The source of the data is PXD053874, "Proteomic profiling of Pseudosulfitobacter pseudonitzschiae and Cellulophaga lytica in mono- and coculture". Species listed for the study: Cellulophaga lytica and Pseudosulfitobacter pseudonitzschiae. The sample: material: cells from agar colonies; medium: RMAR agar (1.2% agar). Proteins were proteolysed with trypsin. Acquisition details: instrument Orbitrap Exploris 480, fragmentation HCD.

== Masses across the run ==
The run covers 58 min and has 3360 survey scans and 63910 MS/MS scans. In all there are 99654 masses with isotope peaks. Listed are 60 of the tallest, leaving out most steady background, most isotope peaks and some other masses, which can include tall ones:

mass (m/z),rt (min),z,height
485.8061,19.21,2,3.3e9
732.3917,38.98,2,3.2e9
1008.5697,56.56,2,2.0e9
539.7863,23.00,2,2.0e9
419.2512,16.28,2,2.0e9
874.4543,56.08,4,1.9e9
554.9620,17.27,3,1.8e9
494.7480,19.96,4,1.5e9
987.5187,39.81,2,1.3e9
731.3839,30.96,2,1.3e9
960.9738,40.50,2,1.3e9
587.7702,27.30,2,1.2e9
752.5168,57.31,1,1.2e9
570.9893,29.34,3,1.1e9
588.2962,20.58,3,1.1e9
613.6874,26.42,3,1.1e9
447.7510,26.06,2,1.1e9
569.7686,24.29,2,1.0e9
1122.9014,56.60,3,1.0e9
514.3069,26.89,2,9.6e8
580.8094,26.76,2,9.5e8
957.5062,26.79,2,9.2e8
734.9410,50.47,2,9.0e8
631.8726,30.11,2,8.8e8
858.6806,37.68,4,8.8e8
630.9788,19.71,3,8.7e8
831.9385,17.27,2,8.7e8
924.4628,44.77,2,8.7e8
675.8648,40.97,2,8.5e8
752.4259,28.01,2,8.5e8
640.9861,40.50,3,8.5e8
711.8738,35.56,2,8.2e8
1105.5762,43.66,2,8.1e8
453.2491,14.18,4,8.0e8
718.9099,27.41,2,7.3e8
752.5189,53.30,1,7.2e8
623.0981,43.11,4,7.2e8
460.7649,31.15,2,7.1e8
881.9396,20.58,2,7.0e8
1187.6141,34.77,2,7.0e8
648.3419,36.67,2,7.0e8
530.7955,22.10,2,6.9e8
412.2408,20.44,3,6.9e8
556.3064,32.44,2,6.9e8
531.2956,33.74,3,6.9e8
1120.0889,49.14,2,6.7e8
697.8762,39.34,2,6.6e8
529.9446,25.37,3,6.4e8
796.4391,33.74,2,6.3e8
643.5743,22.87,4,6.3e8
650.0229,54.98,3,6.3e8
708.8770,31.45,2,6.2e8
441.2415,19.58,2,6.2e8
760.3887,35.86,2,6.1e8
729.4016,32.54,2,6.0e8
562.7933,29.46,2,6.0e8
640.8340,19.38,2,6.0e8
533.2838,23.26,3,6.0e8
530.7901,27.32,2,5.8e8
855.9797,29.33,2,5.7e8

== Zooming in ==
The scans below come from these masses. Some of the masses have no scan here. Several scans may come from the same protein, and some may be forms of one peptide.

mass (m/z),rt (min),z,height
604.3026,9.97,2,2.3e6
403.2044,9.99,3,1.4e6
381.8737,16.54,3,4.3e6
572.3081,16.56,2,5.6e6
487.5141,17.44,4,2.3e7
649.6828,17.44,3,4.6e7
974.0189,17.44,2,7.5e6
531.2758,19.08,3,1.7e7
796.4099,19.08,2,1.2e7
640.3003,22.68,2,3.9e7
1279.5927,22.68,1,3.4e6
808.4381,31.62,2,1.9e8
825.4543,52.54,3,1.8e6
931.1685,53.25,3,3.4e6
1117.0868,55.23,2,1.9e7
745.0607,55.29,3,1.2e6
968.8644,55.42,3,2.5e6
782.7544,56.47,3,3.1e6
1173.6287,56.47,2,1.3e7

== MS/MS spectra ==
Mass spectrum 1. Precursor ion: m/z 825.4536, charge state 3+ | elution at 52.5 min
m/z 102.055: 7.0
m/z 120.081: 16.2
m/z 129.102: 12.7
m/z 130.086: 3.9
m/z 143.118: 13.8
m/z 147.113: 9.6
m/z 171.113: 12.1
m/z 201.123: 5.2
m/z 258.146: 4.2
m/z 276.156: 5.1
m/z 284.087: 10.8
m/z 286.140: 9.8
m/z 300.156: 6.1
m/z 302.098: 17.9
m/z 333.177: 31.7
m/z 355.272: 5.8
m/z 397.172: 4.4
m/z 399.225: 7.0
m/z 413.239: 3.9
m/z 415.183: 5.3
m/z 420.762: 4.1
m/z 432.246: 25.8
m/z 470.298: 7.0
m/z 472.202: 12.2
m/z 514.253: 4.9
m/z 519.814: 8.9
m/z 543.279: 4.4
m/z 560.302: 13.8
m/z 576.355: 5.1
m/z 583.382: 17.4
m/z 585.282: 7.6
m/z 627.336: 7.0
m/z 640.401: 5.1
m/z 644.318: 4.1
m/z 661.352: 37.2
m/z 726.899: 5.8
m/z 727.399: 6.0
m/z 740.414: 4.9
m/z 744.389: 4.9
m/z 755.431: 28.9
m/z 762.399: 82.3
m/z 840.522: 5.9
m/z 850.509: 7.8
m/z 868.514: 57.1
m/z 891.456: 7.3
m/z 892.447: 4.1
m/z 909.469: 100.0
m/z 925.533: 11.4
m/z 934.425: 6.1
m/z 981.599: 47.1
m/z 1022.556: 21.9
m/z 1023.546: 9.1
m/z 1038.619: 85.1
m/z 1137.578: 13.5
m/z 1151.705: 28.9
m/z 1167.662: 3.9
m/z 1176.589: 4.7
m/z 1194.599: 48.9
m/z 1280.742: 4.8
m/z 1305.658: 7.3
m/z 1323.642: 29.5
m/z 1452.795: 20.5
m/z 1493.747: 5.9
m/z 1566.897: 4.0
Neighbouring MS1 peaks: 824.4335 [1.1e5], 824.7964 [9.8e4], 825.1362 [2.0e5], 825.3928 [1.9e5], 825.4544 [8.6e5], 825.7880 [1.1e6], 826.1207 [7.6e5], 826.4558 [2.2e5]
Best hit: KLLDIGDIIGIEGDLFTTQVGEK (almost certain)
Peak assignments: {"909.469": "y8+", "1038.619": "b10+", "762.399": "y7+", "868.514": "b8+", "1194.599": "y11+", "981.599": "b9+", "661.352": "y6+", "333.177": "y3+", "1323.642": "y12+", "755.431": "b7+", "1151.705": "b11+", "432.246": "y4+", "1022.556": "y9+", "1452.795": "b14+", "302.098": "int EGD", "583.382": "b5+", "120.081": "immonium F", "560.302": "y5+", "143.118": "int IG-CO", "1137.578": "y10+", "129.102": "y1-H2O+", "171.113": "int IG", "284.087": "int EGD-H2O", "286.140": "int DIG", "147.113": "y1+", "519.814": "b10++", "850.509": "b8-H2O+", "891.456": "y8-H2O+", "470.298": "b4+", "102.055": "immonium E", "399.225": "int LDIG", "300.156": "int GIE", "727.399": "b14++ 13C", "1493.747": "y14+", "840.522": "a8+", "726.899": "b14++", "355.272": "b3+", "415.183": "int IEGD", "576.355": "b11++", "640.401": "b6+", "276.156": "y2+", "744.389": "y7-H2O+", "1280.742": "b12+", "1176.589": "y11-H2O+", "543.279": "y5-NH3+", "258.146": "y2-H2O+", "644.318": "y6-NH3+", "892.447": "y8-NH3+", "130.086": "y1-NH3+", "413.239": "int IGIE"}

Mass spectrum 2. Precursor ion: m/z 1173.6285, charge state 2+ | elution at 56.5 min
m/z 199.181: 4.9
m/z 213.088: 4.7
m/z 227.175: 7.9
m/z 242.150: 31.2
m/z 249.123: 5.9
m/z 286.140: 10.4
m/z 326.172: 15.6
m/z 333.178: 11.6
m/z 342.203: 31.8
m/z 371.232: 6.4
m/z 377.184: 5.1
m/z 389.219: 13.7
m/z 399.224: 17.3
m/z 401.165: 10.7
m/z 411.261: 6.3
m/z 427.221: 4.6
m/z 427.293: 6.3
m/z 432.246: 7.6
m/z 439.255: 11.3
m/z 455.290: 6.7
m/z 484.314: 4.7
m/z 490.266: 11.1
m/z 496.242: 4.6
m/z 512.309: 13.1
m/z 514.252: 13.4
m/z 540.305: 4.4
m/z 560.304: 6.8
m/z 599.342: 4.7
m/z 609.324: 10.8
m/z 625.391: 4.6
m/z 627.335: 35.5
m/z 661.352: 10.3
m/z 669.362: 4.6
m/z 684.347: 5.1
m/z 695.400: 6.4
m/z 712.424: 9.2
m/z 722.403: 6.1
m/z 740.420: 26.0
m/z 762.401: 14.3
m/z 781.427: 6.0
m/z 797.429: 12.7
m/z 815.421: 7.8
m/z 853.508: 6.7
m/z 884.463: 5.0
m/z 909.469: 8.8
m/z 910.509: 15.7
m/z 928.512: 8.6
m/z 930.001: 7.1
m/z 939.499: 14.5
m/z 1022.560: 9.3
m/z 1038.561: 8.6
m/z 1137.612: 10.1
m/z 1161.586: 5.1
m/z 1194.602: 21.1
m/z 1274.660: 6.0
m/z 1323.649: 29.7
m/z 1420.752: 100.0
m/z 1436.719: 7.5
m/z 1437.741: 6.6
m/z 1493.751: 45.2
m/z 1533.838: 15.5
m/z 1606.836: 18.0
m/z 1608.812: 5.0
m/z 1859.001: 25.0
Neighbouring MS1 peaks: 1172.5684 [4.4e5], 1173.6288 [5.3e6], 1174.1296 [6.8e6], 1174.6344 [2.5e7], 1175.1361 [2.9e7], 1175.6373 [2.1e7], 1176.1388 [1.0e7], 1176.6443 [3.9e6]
Compared with scan 1, the neutral mass is about 128.10 Da lighter. Shared peaks include scan 1's y5+, y6+, y7+, y8+, y9+, y11+, y12+ and y14+. Shifted by that mass: that scan's b3+ to 227.175 (b2+ here), b4+ to 342.203 (b3+ here), b5+ to 455.290 (b4+ here), b6+ to 512.309 (b5+ here), b7+ to 627.335 (b6+ here).
Best hit: LLDIGDIIGIEGDLFTTQVGEK (almost certain)
Peak assignments: {"1493.751": "y14+", "627.335": "b6+", "342.203": "b3+", "1323.649": "y12+", "740.420": "b7+", "1194.602": "y11+", "1606.836": "y15+", "399.224": "int LDIG", "762.401": "y7+", "512.309": "b5+", "333.178": "y3+", "609.324": "b6-H2O+", "401.165": "int DIGD", "286.140": "int DIG", "661.352": "y6+", "1022.560": "y9+", "712.424": "a7+", "909.469": "y8+", "227.175": "b2+", "432.246": "y4+", "1436.719": "y13+", "560.304": "y5+", "853.508": "b8+", "455.290": "b4+", "427.293": "a4+", "722.403": "b7-H2O+", "249.123": "int FT", "199.181": "a2+", "599.342": "a6+", "484.314": "a5+"}

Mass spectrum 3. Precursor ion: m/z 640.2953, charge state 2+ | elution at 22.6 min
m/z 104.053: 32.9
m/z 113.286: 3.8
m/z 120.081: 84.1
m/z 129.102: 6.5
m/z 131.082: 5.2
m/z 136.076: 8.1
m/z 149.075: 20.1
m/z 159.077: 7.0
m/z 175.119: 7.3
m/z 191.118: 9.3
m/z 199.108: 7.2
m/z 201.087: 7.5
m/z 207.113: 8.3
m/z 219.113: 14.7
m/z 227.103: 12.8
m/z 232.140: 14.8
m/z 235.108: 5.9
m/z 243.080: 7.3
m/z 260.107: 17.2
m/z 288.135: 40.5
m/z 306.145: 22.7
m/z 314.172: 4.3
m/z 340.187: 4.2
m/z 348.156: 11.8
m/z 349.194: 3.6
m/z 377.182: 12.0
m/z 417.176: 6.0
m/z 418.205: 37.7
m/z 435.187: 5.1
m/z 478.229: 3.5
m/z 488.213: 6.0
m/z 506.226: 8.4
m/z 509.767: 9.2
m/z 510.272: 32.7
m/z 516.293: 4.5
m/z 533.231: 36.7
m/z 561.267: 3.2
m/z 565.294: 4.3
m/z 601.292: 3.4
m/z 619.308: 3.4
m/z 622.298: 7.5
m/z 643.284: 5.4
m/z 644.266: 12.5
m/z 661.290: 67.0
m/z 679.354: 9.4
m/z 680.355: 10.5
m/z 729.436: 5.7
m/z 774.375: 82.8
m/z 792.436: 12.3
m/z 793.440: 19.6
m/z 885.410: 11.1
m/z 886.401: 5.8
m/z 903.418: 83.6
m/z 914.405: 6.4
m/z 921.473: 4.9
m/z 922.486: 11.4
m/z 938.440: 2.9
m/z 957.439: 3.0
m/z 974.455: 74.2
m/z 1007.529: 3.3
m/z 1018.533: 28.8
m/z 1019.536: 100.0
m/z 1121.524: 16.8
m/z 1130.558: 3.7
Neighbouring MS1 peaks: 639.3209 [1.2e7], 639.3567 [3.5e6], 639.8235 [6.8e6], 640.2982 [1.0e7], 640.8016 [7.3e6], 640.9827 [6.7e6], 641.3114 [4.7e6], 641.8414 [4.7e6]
Best hit: ASFAELQDGEGR (highly likely)
Peak assignments: {"120.081": "immonium F", "903.418": "y8+", "774.375": "y7+", "974.455": "y9+", "661.290": "y6+", "288.135": "b3-H2O+", "418.205": "y4+", "533.231": "y5+", "306.145": "b3+", "1121.524": "y10+", "232.140": "y2+", "219.113": "int FA", "644.266": "y6-NH3+", "377.182": "b4+", "348.156": "int FAE", "885.410": "y8-H2O+", "191.118": "int FA-CO", "506.226": "b5+", "207.113": "int SF-CO", "201.087": "int AE", "175.119": "y1+", "159.077": "b2+", "488.213": "b5-H2O+", "235.108": "int SF", "643.284": "y6-H2O+", "131.082": "a2+", "435.187": "int SFAE", "314.172": "int AEL", "478.229": "a5+", "619.308": "b6+", "561.267": "y10++"}

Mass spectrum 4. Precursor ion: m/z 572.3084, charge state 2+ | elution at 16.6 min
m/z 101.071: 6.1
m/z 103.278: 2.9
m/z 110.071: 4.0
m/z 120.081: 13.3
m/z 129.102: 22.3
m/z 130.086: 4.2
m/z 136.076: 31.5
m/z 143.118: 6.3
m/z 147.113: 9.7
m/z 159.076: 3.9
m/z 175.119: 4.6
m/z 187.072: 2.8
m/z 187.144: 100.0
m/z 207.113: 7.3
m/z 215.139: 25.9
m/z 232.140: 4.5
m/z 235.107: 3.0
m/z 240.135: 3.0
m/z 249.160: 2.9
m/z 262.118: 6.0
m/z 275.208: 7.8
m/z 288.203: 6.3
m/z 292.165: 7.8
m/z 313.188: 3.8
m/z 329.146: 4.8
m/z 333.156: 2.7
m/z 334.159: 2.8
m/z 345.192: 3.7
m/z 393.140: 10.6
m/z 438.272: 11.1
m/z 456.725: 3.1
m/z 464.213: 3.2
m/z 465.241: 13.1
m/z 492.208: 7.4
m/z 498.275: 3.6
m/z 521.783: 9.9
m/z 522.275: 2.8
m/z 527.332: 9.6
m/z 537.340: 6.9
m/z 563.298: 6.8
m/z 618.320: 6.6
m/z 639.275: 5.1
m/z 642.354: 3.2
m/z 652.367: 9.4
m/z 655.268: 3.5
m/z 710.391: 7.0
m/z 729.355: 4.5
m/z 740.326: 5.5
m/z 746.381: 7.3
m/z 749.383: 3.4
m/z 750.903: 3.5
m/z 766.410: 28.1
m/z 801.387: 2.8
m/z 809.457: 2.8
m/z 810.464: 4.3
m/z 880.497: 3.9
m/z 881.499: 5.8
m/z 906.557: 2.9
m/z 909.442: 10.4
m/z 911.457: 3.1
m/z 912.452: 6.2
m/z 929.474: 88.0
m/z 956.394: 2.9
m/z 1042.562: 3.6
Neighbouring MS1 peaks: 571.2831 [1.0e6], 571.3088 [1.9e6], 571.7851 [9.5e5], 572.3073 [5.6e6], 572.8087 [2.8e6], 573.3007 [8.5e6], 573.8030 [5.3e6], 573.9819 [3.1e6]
Best hit: TLYNDVYKK (almost certain)
Peak assignments: {"187.144": "a2+", "929.474": "y7+", "136.076": "immonium Y", "766.410": "y6+", "215.139": "b2+", "129.102": "y1-H2O+", "465.241": "y7++", "438.272": "y3+", "393.140": "int YND", "521.783": "y8++", "147.113": "y1+", "652.367": "y5+", "292.165": "int YK", "275.208": "y2+", "492.208": "int YNDV", "537.340": "y4+", "563.298": "prec-H2O++", "912.452": "y7-NH3+", "329.146": "int NDV", "130.086": "y1-NH3+", "1042.562": "y8+", "749.383": "y6-NH3+", "911.457": "y7-H2O+", "456.725": "y7-NH3++"}

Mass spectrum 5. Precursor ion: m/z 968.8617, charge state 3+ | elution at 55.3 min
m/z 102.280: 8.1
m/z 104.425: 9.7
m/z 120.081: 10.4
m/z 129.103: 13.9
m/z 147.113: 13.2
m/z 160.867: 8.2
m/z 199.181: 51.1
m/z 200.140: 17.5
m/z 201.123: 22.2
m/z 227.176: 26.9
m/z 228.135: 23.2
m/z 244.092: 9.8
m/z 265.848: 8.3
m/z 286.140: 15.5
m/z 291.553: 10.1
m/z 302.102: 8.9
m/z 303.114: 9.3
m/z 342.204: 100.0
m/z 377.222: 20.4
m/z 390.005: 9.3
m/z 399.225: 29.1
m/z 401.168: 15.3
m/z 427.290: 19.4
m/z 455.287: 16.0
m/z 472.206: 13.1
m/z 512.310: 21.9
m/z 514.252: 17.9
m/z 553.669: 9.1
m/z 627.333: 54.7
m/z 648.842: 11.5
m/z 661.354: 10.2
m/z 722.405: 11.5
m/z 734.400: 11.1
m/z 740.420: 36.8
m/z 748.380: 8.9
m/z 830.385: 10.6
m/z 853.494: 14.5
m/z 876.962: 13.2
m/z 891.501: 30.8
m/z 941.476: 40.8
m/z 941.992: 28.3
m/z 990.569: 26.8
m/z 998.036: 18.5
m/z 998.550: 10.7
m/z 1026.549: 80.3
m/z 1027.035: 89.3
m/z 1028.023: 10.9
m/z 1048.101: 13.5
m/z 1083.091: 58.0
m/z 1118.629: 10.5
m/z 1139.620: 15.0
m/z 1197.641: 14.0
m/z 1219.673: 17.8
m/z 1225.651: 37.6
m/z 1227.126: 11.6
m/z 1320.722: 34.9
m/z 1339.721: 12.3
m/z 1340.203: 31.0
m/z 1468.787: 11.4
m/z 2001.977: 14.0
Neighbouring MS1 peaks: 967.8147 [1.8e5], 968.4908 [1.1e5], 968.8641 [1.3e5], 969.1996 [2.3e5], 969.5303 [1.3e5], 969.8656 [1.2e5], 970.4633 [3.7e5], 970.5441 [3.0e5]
Against scan 2, this peptide measures about 558.32 Da heavier. Shared peaks include scan 2's b2+, b3+, b4+, b5+, b6+, b7+ and b8+. Moved by the same mass: scan 2's y3+ to 891.501 (y8+ here), y4+ to 990.569 (y9+ here), y5+ to 1118.629 (y10+ here), y6+ to 1219.673 (y11+ here), y7+ to 1320.722 (y12+ here).
Best hit: LLDIGDIIGIEGDLFTTQVGEKTVMVK (almost certain)
Peak assignments: {"342.204": "b3+", "1026.549": "y19++", "1083.091": "y20++", "627.333": "b6+", "199.181": "a2+", "941.476": "y17++", "1225.651": "y23++", "740.420": "b7+", "1320.722": "y12+", "891.501": "y8+", "399.225": "int LDIG", "227.176": "b2+", "990.569": "y9+", "228.135": "int QV", "201.123": "int TV", "512.310": "b5+", "377.222": "y3+", "427.290": "a4+", "998.036": "y18++", "1219.673": "y11+", "200.140": "int QV-CO", "455.287": "b4+", "286.140": "int DIG", "401.168": "int DIGD", "1139.620": "y21++", "853.494": "b8+", "129.103": "y1-H2O+", "147.113": "y1+", "876.962": "y16++", "1339.721": "y25++", "722.405": "b7-H2O+", "734.400": "y13++", "1118.629": "y10+", "120.081": "immonium F"}

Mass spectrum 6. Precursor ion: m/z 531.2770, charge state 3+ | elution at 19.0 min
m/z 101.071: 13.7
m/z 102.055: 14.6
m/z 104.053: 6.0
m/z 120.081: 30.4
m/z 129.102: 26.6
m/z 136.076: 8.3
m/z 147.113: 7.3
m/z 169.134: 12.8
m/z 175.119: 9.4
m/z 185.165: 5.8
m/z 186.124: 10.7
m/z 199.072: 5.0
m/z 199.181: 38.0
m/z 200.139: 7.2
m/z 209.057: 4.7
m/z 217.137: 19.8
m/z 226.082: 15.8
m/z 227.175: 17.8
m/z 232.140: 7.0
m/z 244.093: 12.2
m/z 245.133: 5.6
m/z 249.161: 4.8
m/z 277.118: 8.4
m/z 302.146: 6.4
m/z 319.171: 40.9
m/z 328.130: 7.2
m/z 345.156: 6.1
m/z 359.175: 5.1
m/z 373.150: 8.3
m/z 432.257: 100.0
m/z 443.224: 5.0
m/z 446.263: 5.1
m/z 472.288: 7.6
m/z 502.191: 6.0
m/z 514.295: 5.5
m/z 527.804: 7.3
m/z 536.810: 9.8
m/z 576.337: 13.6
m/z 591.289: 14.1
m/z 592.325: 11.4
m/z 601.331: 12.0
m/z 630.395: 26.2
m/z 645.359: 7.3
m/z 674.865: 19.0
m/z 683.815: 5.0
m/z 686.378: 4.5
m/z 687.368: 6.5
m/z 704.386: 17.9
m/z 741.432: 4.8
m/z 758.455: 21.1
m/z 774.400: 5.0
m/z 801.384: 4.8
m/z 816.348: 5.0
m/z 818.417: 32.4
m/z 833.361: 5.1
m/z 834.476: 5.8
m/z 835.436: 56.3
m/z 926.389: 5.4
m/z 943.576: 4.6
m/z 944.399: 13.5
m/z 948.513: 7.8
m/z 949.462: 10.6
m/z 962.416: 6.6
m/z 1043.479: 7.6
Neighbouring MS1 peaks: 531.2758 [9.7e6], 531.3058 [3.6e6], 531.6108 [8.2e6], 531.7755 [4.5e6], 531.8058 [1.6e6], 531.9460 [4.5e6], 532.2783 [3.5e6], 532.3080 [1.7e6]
Best hit: ENFEEGKQVVISGR (almost certain)
Peak assignments: {"432.257": "y4+", "319.171": "y3+", "120.081": "immonium F", "630.395": "y6+", "758.455": "y7+", "674.865": "y12++", "226.082": "b2-H2O+", "102.055": "a1+", "101.071": "immonium Q", "244.093": "b2+", "601.331": "y11++", "592.325": "y11-H2O++", "186.124": "int GK", "536.810": "y10++", "175.119": "y1+", "277.118": "int FE", "373.150": "b3-H2O+", "1043.479": "b9-H2O+", "472.288": "y9++", "527.804": "y10-H2O++", "232.140": "y2+", "962.416": "b8+", "302.146": "y3-NH3+", "502.191": "b4-H2O+", "514.295": "y5-NH3+", "443.224": "int EGKQ", "816.348": "b7-H2O+", "741.432": "y7-NH3+", "943.576": "y9+"}
Probably mixed in: LMNLSGYHK/2 at m/z 531.78, with y1+ 147.113, b2+ 245.133, b3+ 359.175, y5+ 591.289, y7+ 818.417, y8+ 949.462

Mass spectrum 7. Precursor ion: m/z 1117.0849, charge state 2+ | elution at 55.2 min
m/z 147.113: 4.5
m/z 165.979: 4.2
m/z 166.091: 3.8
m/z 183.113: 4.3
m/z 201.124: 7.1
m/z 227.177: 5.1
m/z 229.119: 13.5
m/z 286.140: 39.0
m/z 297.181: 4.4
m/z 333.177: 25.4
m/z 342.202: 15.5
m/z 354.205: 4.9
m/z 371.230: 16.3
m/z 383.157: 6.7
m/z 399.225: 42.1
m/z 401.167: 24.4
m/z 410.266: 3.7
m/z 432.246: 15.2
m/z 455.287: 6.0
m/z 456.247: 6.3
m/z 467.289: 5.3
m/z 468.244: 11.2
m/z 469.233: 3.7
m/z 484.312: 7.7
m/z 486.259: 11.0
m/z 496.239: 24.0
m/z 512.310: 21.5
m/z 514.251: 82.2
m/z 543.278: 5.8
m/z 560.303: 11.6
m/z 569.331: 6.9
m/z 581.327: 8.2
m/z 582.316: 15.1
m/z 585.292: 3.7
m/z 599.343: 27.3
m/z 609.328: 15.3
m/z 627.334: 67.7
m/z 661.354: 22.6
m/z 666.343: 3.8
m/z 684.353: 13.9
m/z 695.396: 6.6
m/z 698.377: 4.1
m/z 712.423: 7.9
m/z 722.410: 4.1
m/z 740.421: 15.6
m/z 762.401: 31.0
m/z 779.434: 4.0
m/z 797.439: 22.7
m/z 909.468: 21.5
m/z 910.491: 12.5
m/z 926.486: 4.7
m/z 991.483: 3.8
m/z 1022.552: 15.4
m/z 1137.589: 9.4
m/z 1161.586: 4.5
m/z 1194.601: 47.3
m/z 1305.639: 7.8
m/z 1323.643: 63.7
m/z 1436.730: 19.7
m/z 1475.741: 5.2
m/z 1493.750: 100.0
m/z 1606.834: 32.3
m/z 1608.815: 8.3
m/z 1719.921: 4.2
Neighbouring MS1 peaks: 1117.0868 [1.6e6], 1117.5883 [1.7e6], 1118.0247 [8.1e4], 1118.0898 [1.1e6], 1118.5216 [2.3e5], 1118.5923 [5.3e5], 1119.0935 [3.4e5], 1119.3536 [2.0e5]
Compared with scan 2, the neutral mass is about 113.09 Da lighter. Recurring here: that scan's y7+, y8+, y9+, y11+, y12+, y13+, y14+ and y15+. Shifted by that mass: scan 2's b3+ to 229.119 (b2+ here), b4+ to 342.202 (b3+ here), b5+ to 399.225 (b4+ here), b6+ to 514.251 (b5+ here), b7+ to 627.334 (b6+ here).
Best hit: LDIGDIIGIEGDLFTTQVGEK (almost certain)
Peak assignments: {"1493.750": "y14+", "514.251": "b5+", "627.334": "b6+", "1323.643": "y12+", "1194.601": "y11+", "399.225": "b4+", "286.140": "int DIG", "1606.834": "y15+", "762.401": "y7+", "599.343": "a6+", "333.177": "y3+", "401.167": "int DIGD", "496.239": "b5-H2O+", "797.439": "b8+", "661.354": "y6+", "909.468": "y8+", "1436.730": "y13+", "371.230": "a4+", "740.421": "b7+", "342.202": "b3+", "1022.552": "y9+", "609.328": "b6-H2O+", "432.246": "y4+", "229.119": "b2+", "560.303": "y5+", "486.259": "a5+", "1137.589": "y10+", "712.423": "a7+", "1305.639": "y12-H2O+", "201.124": "a2+", "543.278": "y5-NH3+", "1475.741": "y14-H2O+", "227.177": "int II", "147.113": "y1+", "1719.921": "y16+", "722.410": "b7-H2O+", "779.434": "b8-H2O+"}

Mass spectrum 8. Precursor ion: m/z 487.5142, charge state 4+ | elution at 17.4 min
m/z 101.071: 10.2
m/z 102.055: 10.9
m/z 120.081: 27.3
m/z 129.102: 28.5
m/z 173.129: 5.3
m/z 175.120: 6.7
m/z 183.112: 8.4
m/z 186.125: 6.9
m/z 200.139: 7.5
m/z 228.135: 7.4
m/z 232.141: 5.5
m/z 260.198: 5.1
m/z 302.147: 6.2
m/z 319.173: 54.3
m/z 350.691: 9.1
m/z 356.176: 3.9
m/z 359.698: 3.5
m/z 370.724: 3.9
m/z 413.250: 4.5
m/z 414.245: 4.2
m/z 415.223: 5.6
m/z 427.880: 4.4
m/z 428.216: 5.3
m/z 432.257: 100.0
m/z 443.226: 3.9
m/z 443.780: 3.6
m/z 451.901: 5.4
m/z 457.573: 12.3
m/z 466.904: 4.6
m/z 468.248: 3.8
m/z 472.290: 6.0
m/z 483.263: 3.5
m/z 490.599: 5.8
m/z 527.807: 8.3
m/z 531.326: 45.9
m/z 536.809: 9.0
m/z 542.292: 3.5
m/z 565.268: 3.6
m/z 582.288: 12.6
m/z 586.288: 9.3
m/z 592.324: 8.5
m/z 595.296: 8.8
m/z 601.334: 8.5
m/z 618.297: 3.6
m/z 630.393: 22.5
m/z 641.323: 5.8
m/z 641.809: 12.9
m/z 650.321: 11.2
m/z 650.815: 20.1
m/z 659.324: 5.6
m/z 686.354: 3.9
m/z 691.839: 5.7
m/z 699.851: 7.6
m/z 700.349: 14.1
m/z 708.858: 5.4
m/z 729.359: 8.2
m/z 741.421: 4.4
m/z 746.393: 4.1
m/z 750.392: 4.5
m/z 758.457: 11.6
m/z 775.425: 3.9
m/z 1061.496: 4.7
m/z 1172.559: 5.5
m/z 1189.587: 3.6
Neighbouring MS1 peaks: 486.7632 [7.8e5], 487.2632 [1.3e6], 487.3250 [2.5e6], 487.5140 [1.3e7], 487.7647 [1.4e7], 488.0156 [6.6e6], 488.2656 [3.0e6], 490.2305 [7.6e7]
Compared with scan 6, this peptide measures about 355.22 Da heavier. Shared peaks include that scan's y2+, y3+, y4+, y6+, y7+, y9++, y10++ and y11++.
Best hit: QVKENFEEGKQVVISGR (almost certain)
Peak assignments: {"432.257": "y4+", "319.173": "y3+", "531.326": "y5+", "120.081": "immonium F", "630.393": "y6+", "650.815": "b11-NH3++", "700.349": "b12-NH3++", "582.288": "b5-NH3+", "758.457": "y7+", "650.321": "b11-H2O++", "102.055": "immonium E", "101.071": "a1+", "586.288": "b10-H2O++", "536.809": "y10++", "595.296": "b10++", "601.334": "y11++", "592.324": "y11-H2O++", "527.807": "y10-H2O++", "729.359": "b6-NH3+", "699.851": "b12-H2O++", "200.139": "a2+", "228.135": "b2+", "186.125": "int GK", "175.120": "y1+", "302.147": "y3-NH3+", "472.290": "y9++", "659.324": "b11++", "232.141": "y2+", "1172.559": "b10-NH3+", "708.858": "b12++", "1061.496": "b9+", "413.250": "int GKQV", "741.421": "y7-NH3+", "414.245": "y4-H2O+", "746.393": "b6+", "443.226": "int EGKQ", "370.724": "y7-H2O++", "468.248": "b4-NH3+", "1189.587": "b10+", "443.780": "y8++", "483.263": "prec-NH3++++"}

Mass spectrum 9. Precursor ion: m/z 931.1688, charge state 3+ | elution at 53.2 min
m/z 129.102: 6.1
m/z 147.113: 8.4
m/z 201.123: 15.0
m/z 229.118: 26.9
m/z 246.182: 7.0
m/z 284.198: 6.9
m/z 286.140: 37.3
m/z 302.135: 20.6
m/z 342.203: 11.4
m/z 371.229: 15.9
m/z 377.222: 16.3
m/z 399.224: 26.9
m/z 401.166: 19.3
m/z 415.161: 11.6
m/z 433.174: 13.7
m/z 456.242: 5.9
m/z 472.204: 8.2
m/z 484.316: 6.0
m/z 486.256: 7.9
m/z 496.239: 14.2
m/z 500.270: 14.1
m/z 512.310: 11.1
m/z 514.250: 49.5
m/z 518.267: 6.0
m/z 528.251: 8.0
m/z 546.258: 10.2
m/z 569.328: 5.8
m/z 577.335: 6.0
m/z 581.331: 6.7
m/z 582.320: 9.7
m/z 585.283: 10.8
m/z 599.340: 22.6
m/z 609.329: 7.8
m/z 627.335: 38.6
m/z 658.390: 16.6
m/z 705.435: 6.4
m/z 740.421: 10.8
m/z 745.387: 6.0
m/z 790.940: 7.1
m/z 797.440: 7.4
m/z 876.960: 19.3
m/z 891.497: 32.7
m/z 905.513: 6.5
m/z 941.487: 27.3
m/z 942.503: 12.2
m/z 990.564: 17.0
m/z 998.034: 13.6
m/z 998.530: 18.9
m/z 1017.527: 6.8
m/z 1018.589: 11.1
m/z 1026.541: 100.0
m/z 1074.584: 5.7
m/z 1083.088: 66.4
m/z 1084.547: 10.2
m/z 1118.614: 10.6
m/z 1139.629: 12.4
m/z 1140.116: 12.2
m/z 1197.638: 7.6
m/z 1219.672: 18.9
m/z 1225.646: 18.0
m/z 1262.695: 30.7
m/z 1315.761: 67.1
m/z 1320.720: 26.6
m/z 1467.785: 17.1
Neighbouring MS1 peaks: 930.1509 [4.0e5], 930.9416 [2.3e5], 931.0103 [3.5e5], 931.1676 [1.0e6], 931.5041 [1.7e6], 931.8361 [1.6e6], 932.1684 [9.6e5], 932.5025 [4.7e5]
Relative to scan 5, this peptide measures about 113.08 Da lighter. Recurring here: that scan's y12+, y16++, y17++, y18++, y19++, y20++, y21++ and y23++. Moved by the same mass: scan 5's b3+ to 229.118 (b2+ here), b4+ to 342.203 (b3+ here), b5+ to 399.224 (b4+ here), b6+ to 514.250 (b5+ here), b7+ to 627.335 (b6+ here).
Best hit: LDIGDIIGIEGDLFTTQVGEKTVMVK (almost certain)
Peak assignments: {"1026.541": "y19++", "1083.088": "y20++", "514.250": "b5+", "627.335": "b6+", "286.140": "int DIG", "891.497": "y8+", "941.487": "y17++", "229.118": "b2+", "399.224": "b4+", "1320.720": "y12+", "599.340": "a6+", "401.166": "int DIGD", "876.960": "y16++", "998.530": "y18++ 13C", "1219.672": "y11+", "1225.646": "y23++", "1467.785": "y13+", "990.564": "y9+", "377.222": "y3+", "371.229": "a4+", "201.123": "a2+", "496.239": "b5-H2O+", "998.034": "y18++", "1139.629": "y21++", "342.203": "b3+", "740.421": "b7+", "1118.614": "y10+", "147.113": "y1+", "486.256": "a5+", "609.329": "b6-H2O+", "797.440": "b8+", "790.940": "y14++", "246.182": "y2+", "284.198": "int IIG", "1017.527": "y19-H2O++", "705.435": "y6+", "129.102": "y1-H2O+", "577.335": "y5+"}

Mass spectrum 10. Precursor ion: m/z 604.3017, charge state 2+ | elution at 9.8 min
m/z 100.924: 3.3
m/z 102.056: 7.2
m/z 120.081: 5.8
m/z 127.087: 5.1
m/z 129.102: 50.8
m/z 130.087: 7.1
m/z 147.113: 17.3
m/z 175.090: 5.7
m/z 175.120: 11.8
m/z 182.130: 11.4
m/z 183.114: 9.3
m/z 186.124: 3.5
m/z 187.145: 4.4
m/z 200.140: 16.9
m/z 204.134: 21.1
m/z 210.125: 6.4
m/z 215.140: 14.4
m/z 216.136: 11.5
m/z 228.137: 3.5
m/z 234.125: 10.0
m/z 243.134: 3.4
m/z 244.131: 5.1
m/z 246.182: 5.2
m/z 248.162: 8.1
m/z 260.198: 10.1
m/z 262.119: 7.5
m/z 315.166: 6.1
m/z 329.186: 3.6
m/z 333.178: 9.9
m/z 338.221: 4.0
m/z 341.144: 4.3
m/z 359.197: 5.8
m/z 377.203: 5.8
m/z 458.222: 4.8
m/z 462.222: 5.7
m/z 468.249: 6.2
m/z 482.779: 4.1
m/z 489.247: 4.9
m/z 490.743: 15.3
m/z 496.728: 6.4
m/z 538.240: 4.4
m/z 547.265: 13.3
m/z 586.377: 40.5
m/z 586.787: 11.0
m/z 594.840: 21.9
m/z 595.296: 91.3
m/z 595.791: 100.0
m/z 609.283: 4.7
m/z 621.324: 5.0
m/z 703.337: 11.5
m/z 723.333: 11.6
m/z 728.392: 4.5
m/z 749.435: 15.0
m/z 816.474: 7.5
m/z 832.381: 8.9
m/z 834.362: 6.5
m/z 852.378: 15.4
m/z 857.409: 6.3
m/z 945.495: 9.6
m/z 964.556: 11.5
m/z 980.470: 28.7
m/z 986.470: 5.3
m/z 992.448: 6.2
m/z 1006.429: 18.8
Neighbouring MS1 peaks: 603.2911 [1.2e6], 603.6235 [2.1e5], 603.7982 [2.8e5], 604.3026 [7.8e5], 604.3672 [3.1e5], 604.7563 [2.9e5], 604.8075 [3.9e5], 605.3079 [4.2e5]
Best hit: QVKENFEEGK (almost certain)
Peak assignments: {"595.791": "prec-NH3++", "595.296": "prec-H2O++", "129.102": "y1-H2O+", "980.470": "y8+", "204.134": "y2+", "147.113": "y1+", "200.140": "a2+", "852.378": "y7+", "490.743": "y8++", "723.333": "y6+", "234.125": "int NF-CO", "333.178": "y3+", "262.119": "int NF", "102.056": "immonium E", "130.087": "y1-NH3+", "834.362": "y7-H2O+", "210.125": "b2-H2O+", "857.409": "b7-H2O+", "468.249": "b4-NH3+", "315.166": "y3-H2O+", "120.081": "immonium F", "462.222": "y4+", "986.470": "b8-H2O+", "609.283": "y5+", "338.221": "b3-H2O+", "186.124": "y2-H2O+", "228.137": "b2+"}

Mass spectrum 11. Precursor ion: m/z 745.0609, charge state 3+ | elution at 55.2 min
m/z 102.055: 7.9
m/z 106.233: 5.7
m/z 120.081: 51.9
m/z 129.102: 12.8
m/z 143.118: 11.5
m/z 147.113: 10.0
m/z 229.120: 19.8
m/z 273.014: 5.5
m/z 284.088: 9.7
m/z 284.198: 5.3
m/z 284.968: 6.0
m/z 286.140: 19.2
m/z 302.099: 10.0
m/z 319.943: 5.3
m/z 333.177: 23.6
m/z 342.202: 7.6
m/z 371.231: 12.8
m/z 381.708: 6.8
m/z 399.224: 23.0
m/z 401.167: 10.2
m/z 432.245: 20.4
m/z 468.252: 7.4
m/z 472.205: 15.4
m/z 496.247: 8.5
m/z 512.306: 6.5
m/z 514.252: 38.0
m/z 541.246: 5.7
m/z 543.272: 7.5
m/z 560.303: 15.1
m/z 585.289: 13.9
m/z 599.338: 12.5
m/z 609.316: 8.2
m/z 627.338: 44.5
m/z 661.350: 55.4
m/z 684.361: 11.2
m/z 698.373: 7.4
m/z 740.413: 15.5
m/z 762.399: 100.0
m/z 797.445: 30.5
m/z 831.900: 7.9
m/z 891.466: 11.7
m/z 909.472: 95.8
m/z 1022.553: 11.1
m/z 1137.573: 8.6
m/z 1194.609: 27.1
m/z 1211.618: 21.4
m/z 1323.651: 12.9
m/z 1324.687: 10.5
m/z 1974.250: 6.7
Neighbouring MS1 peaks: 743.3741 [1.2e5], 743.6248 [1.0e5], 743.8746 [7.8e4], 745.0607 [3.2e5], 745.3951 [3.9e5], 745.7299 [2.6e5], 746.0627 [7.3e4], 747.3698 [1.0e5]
Same neutral mass as scan 7, in a different charge state and at about the same time. Recurring here: that scan's y5+, y6+, y7+, y8+, y9+, y10+, y11+ and y12+.
Best hit: LDIGDIIGIEGDLFTTQVGEK (almost certain)
Peak assignments: {"762.399": "y7+", "909.472": "y8+", "661.350": "y6+", "120.081": "immonium F", "627.338": "b6+", "514.252": "b5+", "797.445": "b8+", "1194.609": "y11+", "333.177": "y3+", "399.224": "b4+", "1211.618": "b12+", "432.245": "y4+", "229.120": "b2+", "286.140": "int DIG", "740.413": "b7+", "560.303": "y5+", "1323.651": "y12+", "129.102": "y1-H2O+", "371.231": "a4+", "599.338": "a6+", "891.466": "y8-H2O+", "1022.553": "y9+", "1324.687": "b13+", "401.167": "int DIGD", "147.113": "y1+", "302.099": "int EGD", "284.088": "int EGD-H2O", "1137.573": "y10+", "496.247": "b5-H2O+", "609.316": "b6-H2O+", "102.055": "immonium E", "342.202": "b3+", "543.272": "y5-NH3+", "381.708": "y7++", "284.198": "int IIG"}

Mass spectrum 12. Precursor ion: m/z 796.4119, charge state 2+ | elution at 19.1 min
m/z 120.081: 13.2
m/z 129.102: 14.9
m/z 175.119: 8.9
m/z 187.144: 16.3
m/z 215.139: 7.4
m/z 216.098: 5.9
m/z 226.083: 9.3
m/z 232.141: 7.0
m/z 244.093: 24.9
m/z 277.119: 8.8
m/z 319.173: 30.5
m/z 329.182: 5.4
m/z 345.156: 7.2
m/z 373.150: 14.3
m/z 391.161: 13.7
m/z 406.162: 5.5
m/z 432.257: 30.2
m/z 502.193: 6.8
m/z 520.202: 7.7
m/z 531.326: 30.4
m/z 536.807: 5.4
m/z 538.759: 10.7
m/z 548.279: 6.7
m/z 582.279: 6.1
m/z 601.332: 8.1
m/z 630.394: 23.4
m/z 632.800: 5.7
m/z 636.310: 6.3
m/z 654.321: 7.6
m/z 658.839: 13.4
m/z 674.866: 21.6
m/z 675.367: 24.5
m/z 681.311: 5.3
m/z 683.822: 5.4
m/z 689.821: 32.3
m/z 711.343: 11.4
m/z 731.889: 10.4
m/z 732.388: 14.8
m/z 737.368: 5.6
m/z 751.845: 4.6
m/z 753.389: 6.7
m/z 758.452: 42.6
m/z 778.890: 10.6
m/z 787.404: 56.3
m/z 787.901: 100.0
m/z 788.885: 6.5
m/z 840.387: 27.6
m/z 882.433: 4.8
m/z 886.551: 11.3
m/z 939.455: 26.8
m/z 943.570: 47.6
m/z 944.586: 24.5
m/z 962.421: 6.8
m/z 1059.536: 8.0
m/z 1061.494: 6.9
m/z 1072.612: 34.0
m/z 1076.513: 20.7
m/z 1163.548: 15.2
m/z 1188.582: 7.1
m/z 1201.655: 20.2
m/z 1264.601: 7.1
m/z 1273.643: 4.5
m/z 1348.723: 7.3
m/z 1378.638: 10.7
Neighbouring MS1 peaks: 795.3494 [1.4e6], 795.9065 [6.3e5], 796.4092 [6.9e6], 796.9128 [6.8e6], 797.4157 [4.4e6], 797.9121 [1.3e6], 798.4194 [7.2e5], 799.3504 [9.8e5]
The same neutral mass as scan 6, at another charge and at about the same time. The peaks in common include that scan's y3+, y4+, y6+, y7+, y9+, y10++, y11++ and y12++.
Best hit: ENFEEGKQVVISGR (almost certain)
Peak assignments: {"787.901": "prec-NH3++", "787.404": "prec-H2O++", "943.570": "y9+", "758.452": "y7+", "1072.612": "y10+", "319.173": "y3+", "531.326": "y5+", "432.257": "y4+", "244.093": "b2+", "675.367": "y12++ 13C", "630.394": "y6+", "674.866": "y12++", "1201.655": "y11+", "732.388": "y13++ 13C", "373.150": "b3-H2O+", "391.161": "b3+", "120.081": "immonium F", "886.551": "y8+", "731.889": "y13++", "226.083": "b2-H2O+", "175.119": "y1+", "277.119": "int FE", "601.332": "y11++", "520.202": "b4+", "1348.723": "y12+", "232.141": "y2+", "1061.494": "b9+", "962.421": "b8+", "502.193": "b4-H2O+", "216.098": "a2+", "406.162": "int FEE", "536.807": "y10++", "1273.643": "b11+"}

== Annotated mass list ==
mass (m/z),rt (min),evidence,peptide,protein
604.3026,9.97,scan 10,QVKENFEEGK,lysS
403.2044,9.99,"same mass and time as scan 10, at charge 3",QVKENFEEGK,lysS
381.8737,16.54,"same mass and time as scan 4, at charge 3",TLYNDVYKK,lysS
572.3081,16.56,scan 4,TLYNDVYKK,lysS
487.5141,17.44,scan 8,QVKENFEEGKQVVISGR,lysS
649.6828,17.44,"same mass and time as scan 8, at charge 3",QVKENFEEGKQVVISGR,lysS
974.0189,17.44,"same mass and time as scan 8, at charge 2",QVKENFEEGKQVVISGR,lysS
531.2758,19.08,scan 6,ENFEEGKQVVISGR,lysS
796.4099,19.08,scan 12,ENFEEGKQVVISGR,lysS
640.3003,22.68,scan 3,ASFAELQDGEGR,lysS
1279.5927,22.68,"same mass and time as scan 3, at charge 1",ASFAELQDGEGR,lysS
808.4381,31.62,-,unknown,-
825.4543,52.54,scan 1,KLLDIGDIIGIEGDLFTTQVGEK,lysS
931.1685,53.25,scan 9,LDIGDIIGIEGDLFTTQVGEKTVMVK,lysS
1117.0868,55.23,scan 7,LDIGDIIGIEGDLFTTQVGEK,lysS
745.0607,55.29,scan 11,LDIGDIIGIEGDLFTTQVGEK,lysS
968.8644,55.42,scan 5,LLDIGDIIGIEGDLFTTQVGEKTVMVK,lysS
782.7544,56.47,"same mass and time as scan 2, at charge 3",LLDIGDIIGIEGDLFTTQVGEK,lysS
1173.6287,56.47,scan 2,LLDIGDIIGIEGDLFTTQVGEK,lysS

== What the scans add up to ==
- Scans 1, 2, 3, 4, 5, 6, 7, 8, 9, 10, 11 and 12: 10 peptides of Lysine--tRNA ligase (lysS, F0RBA9). These scans cover residues 38-54, 64-75 and 92-127 of its 563 residues.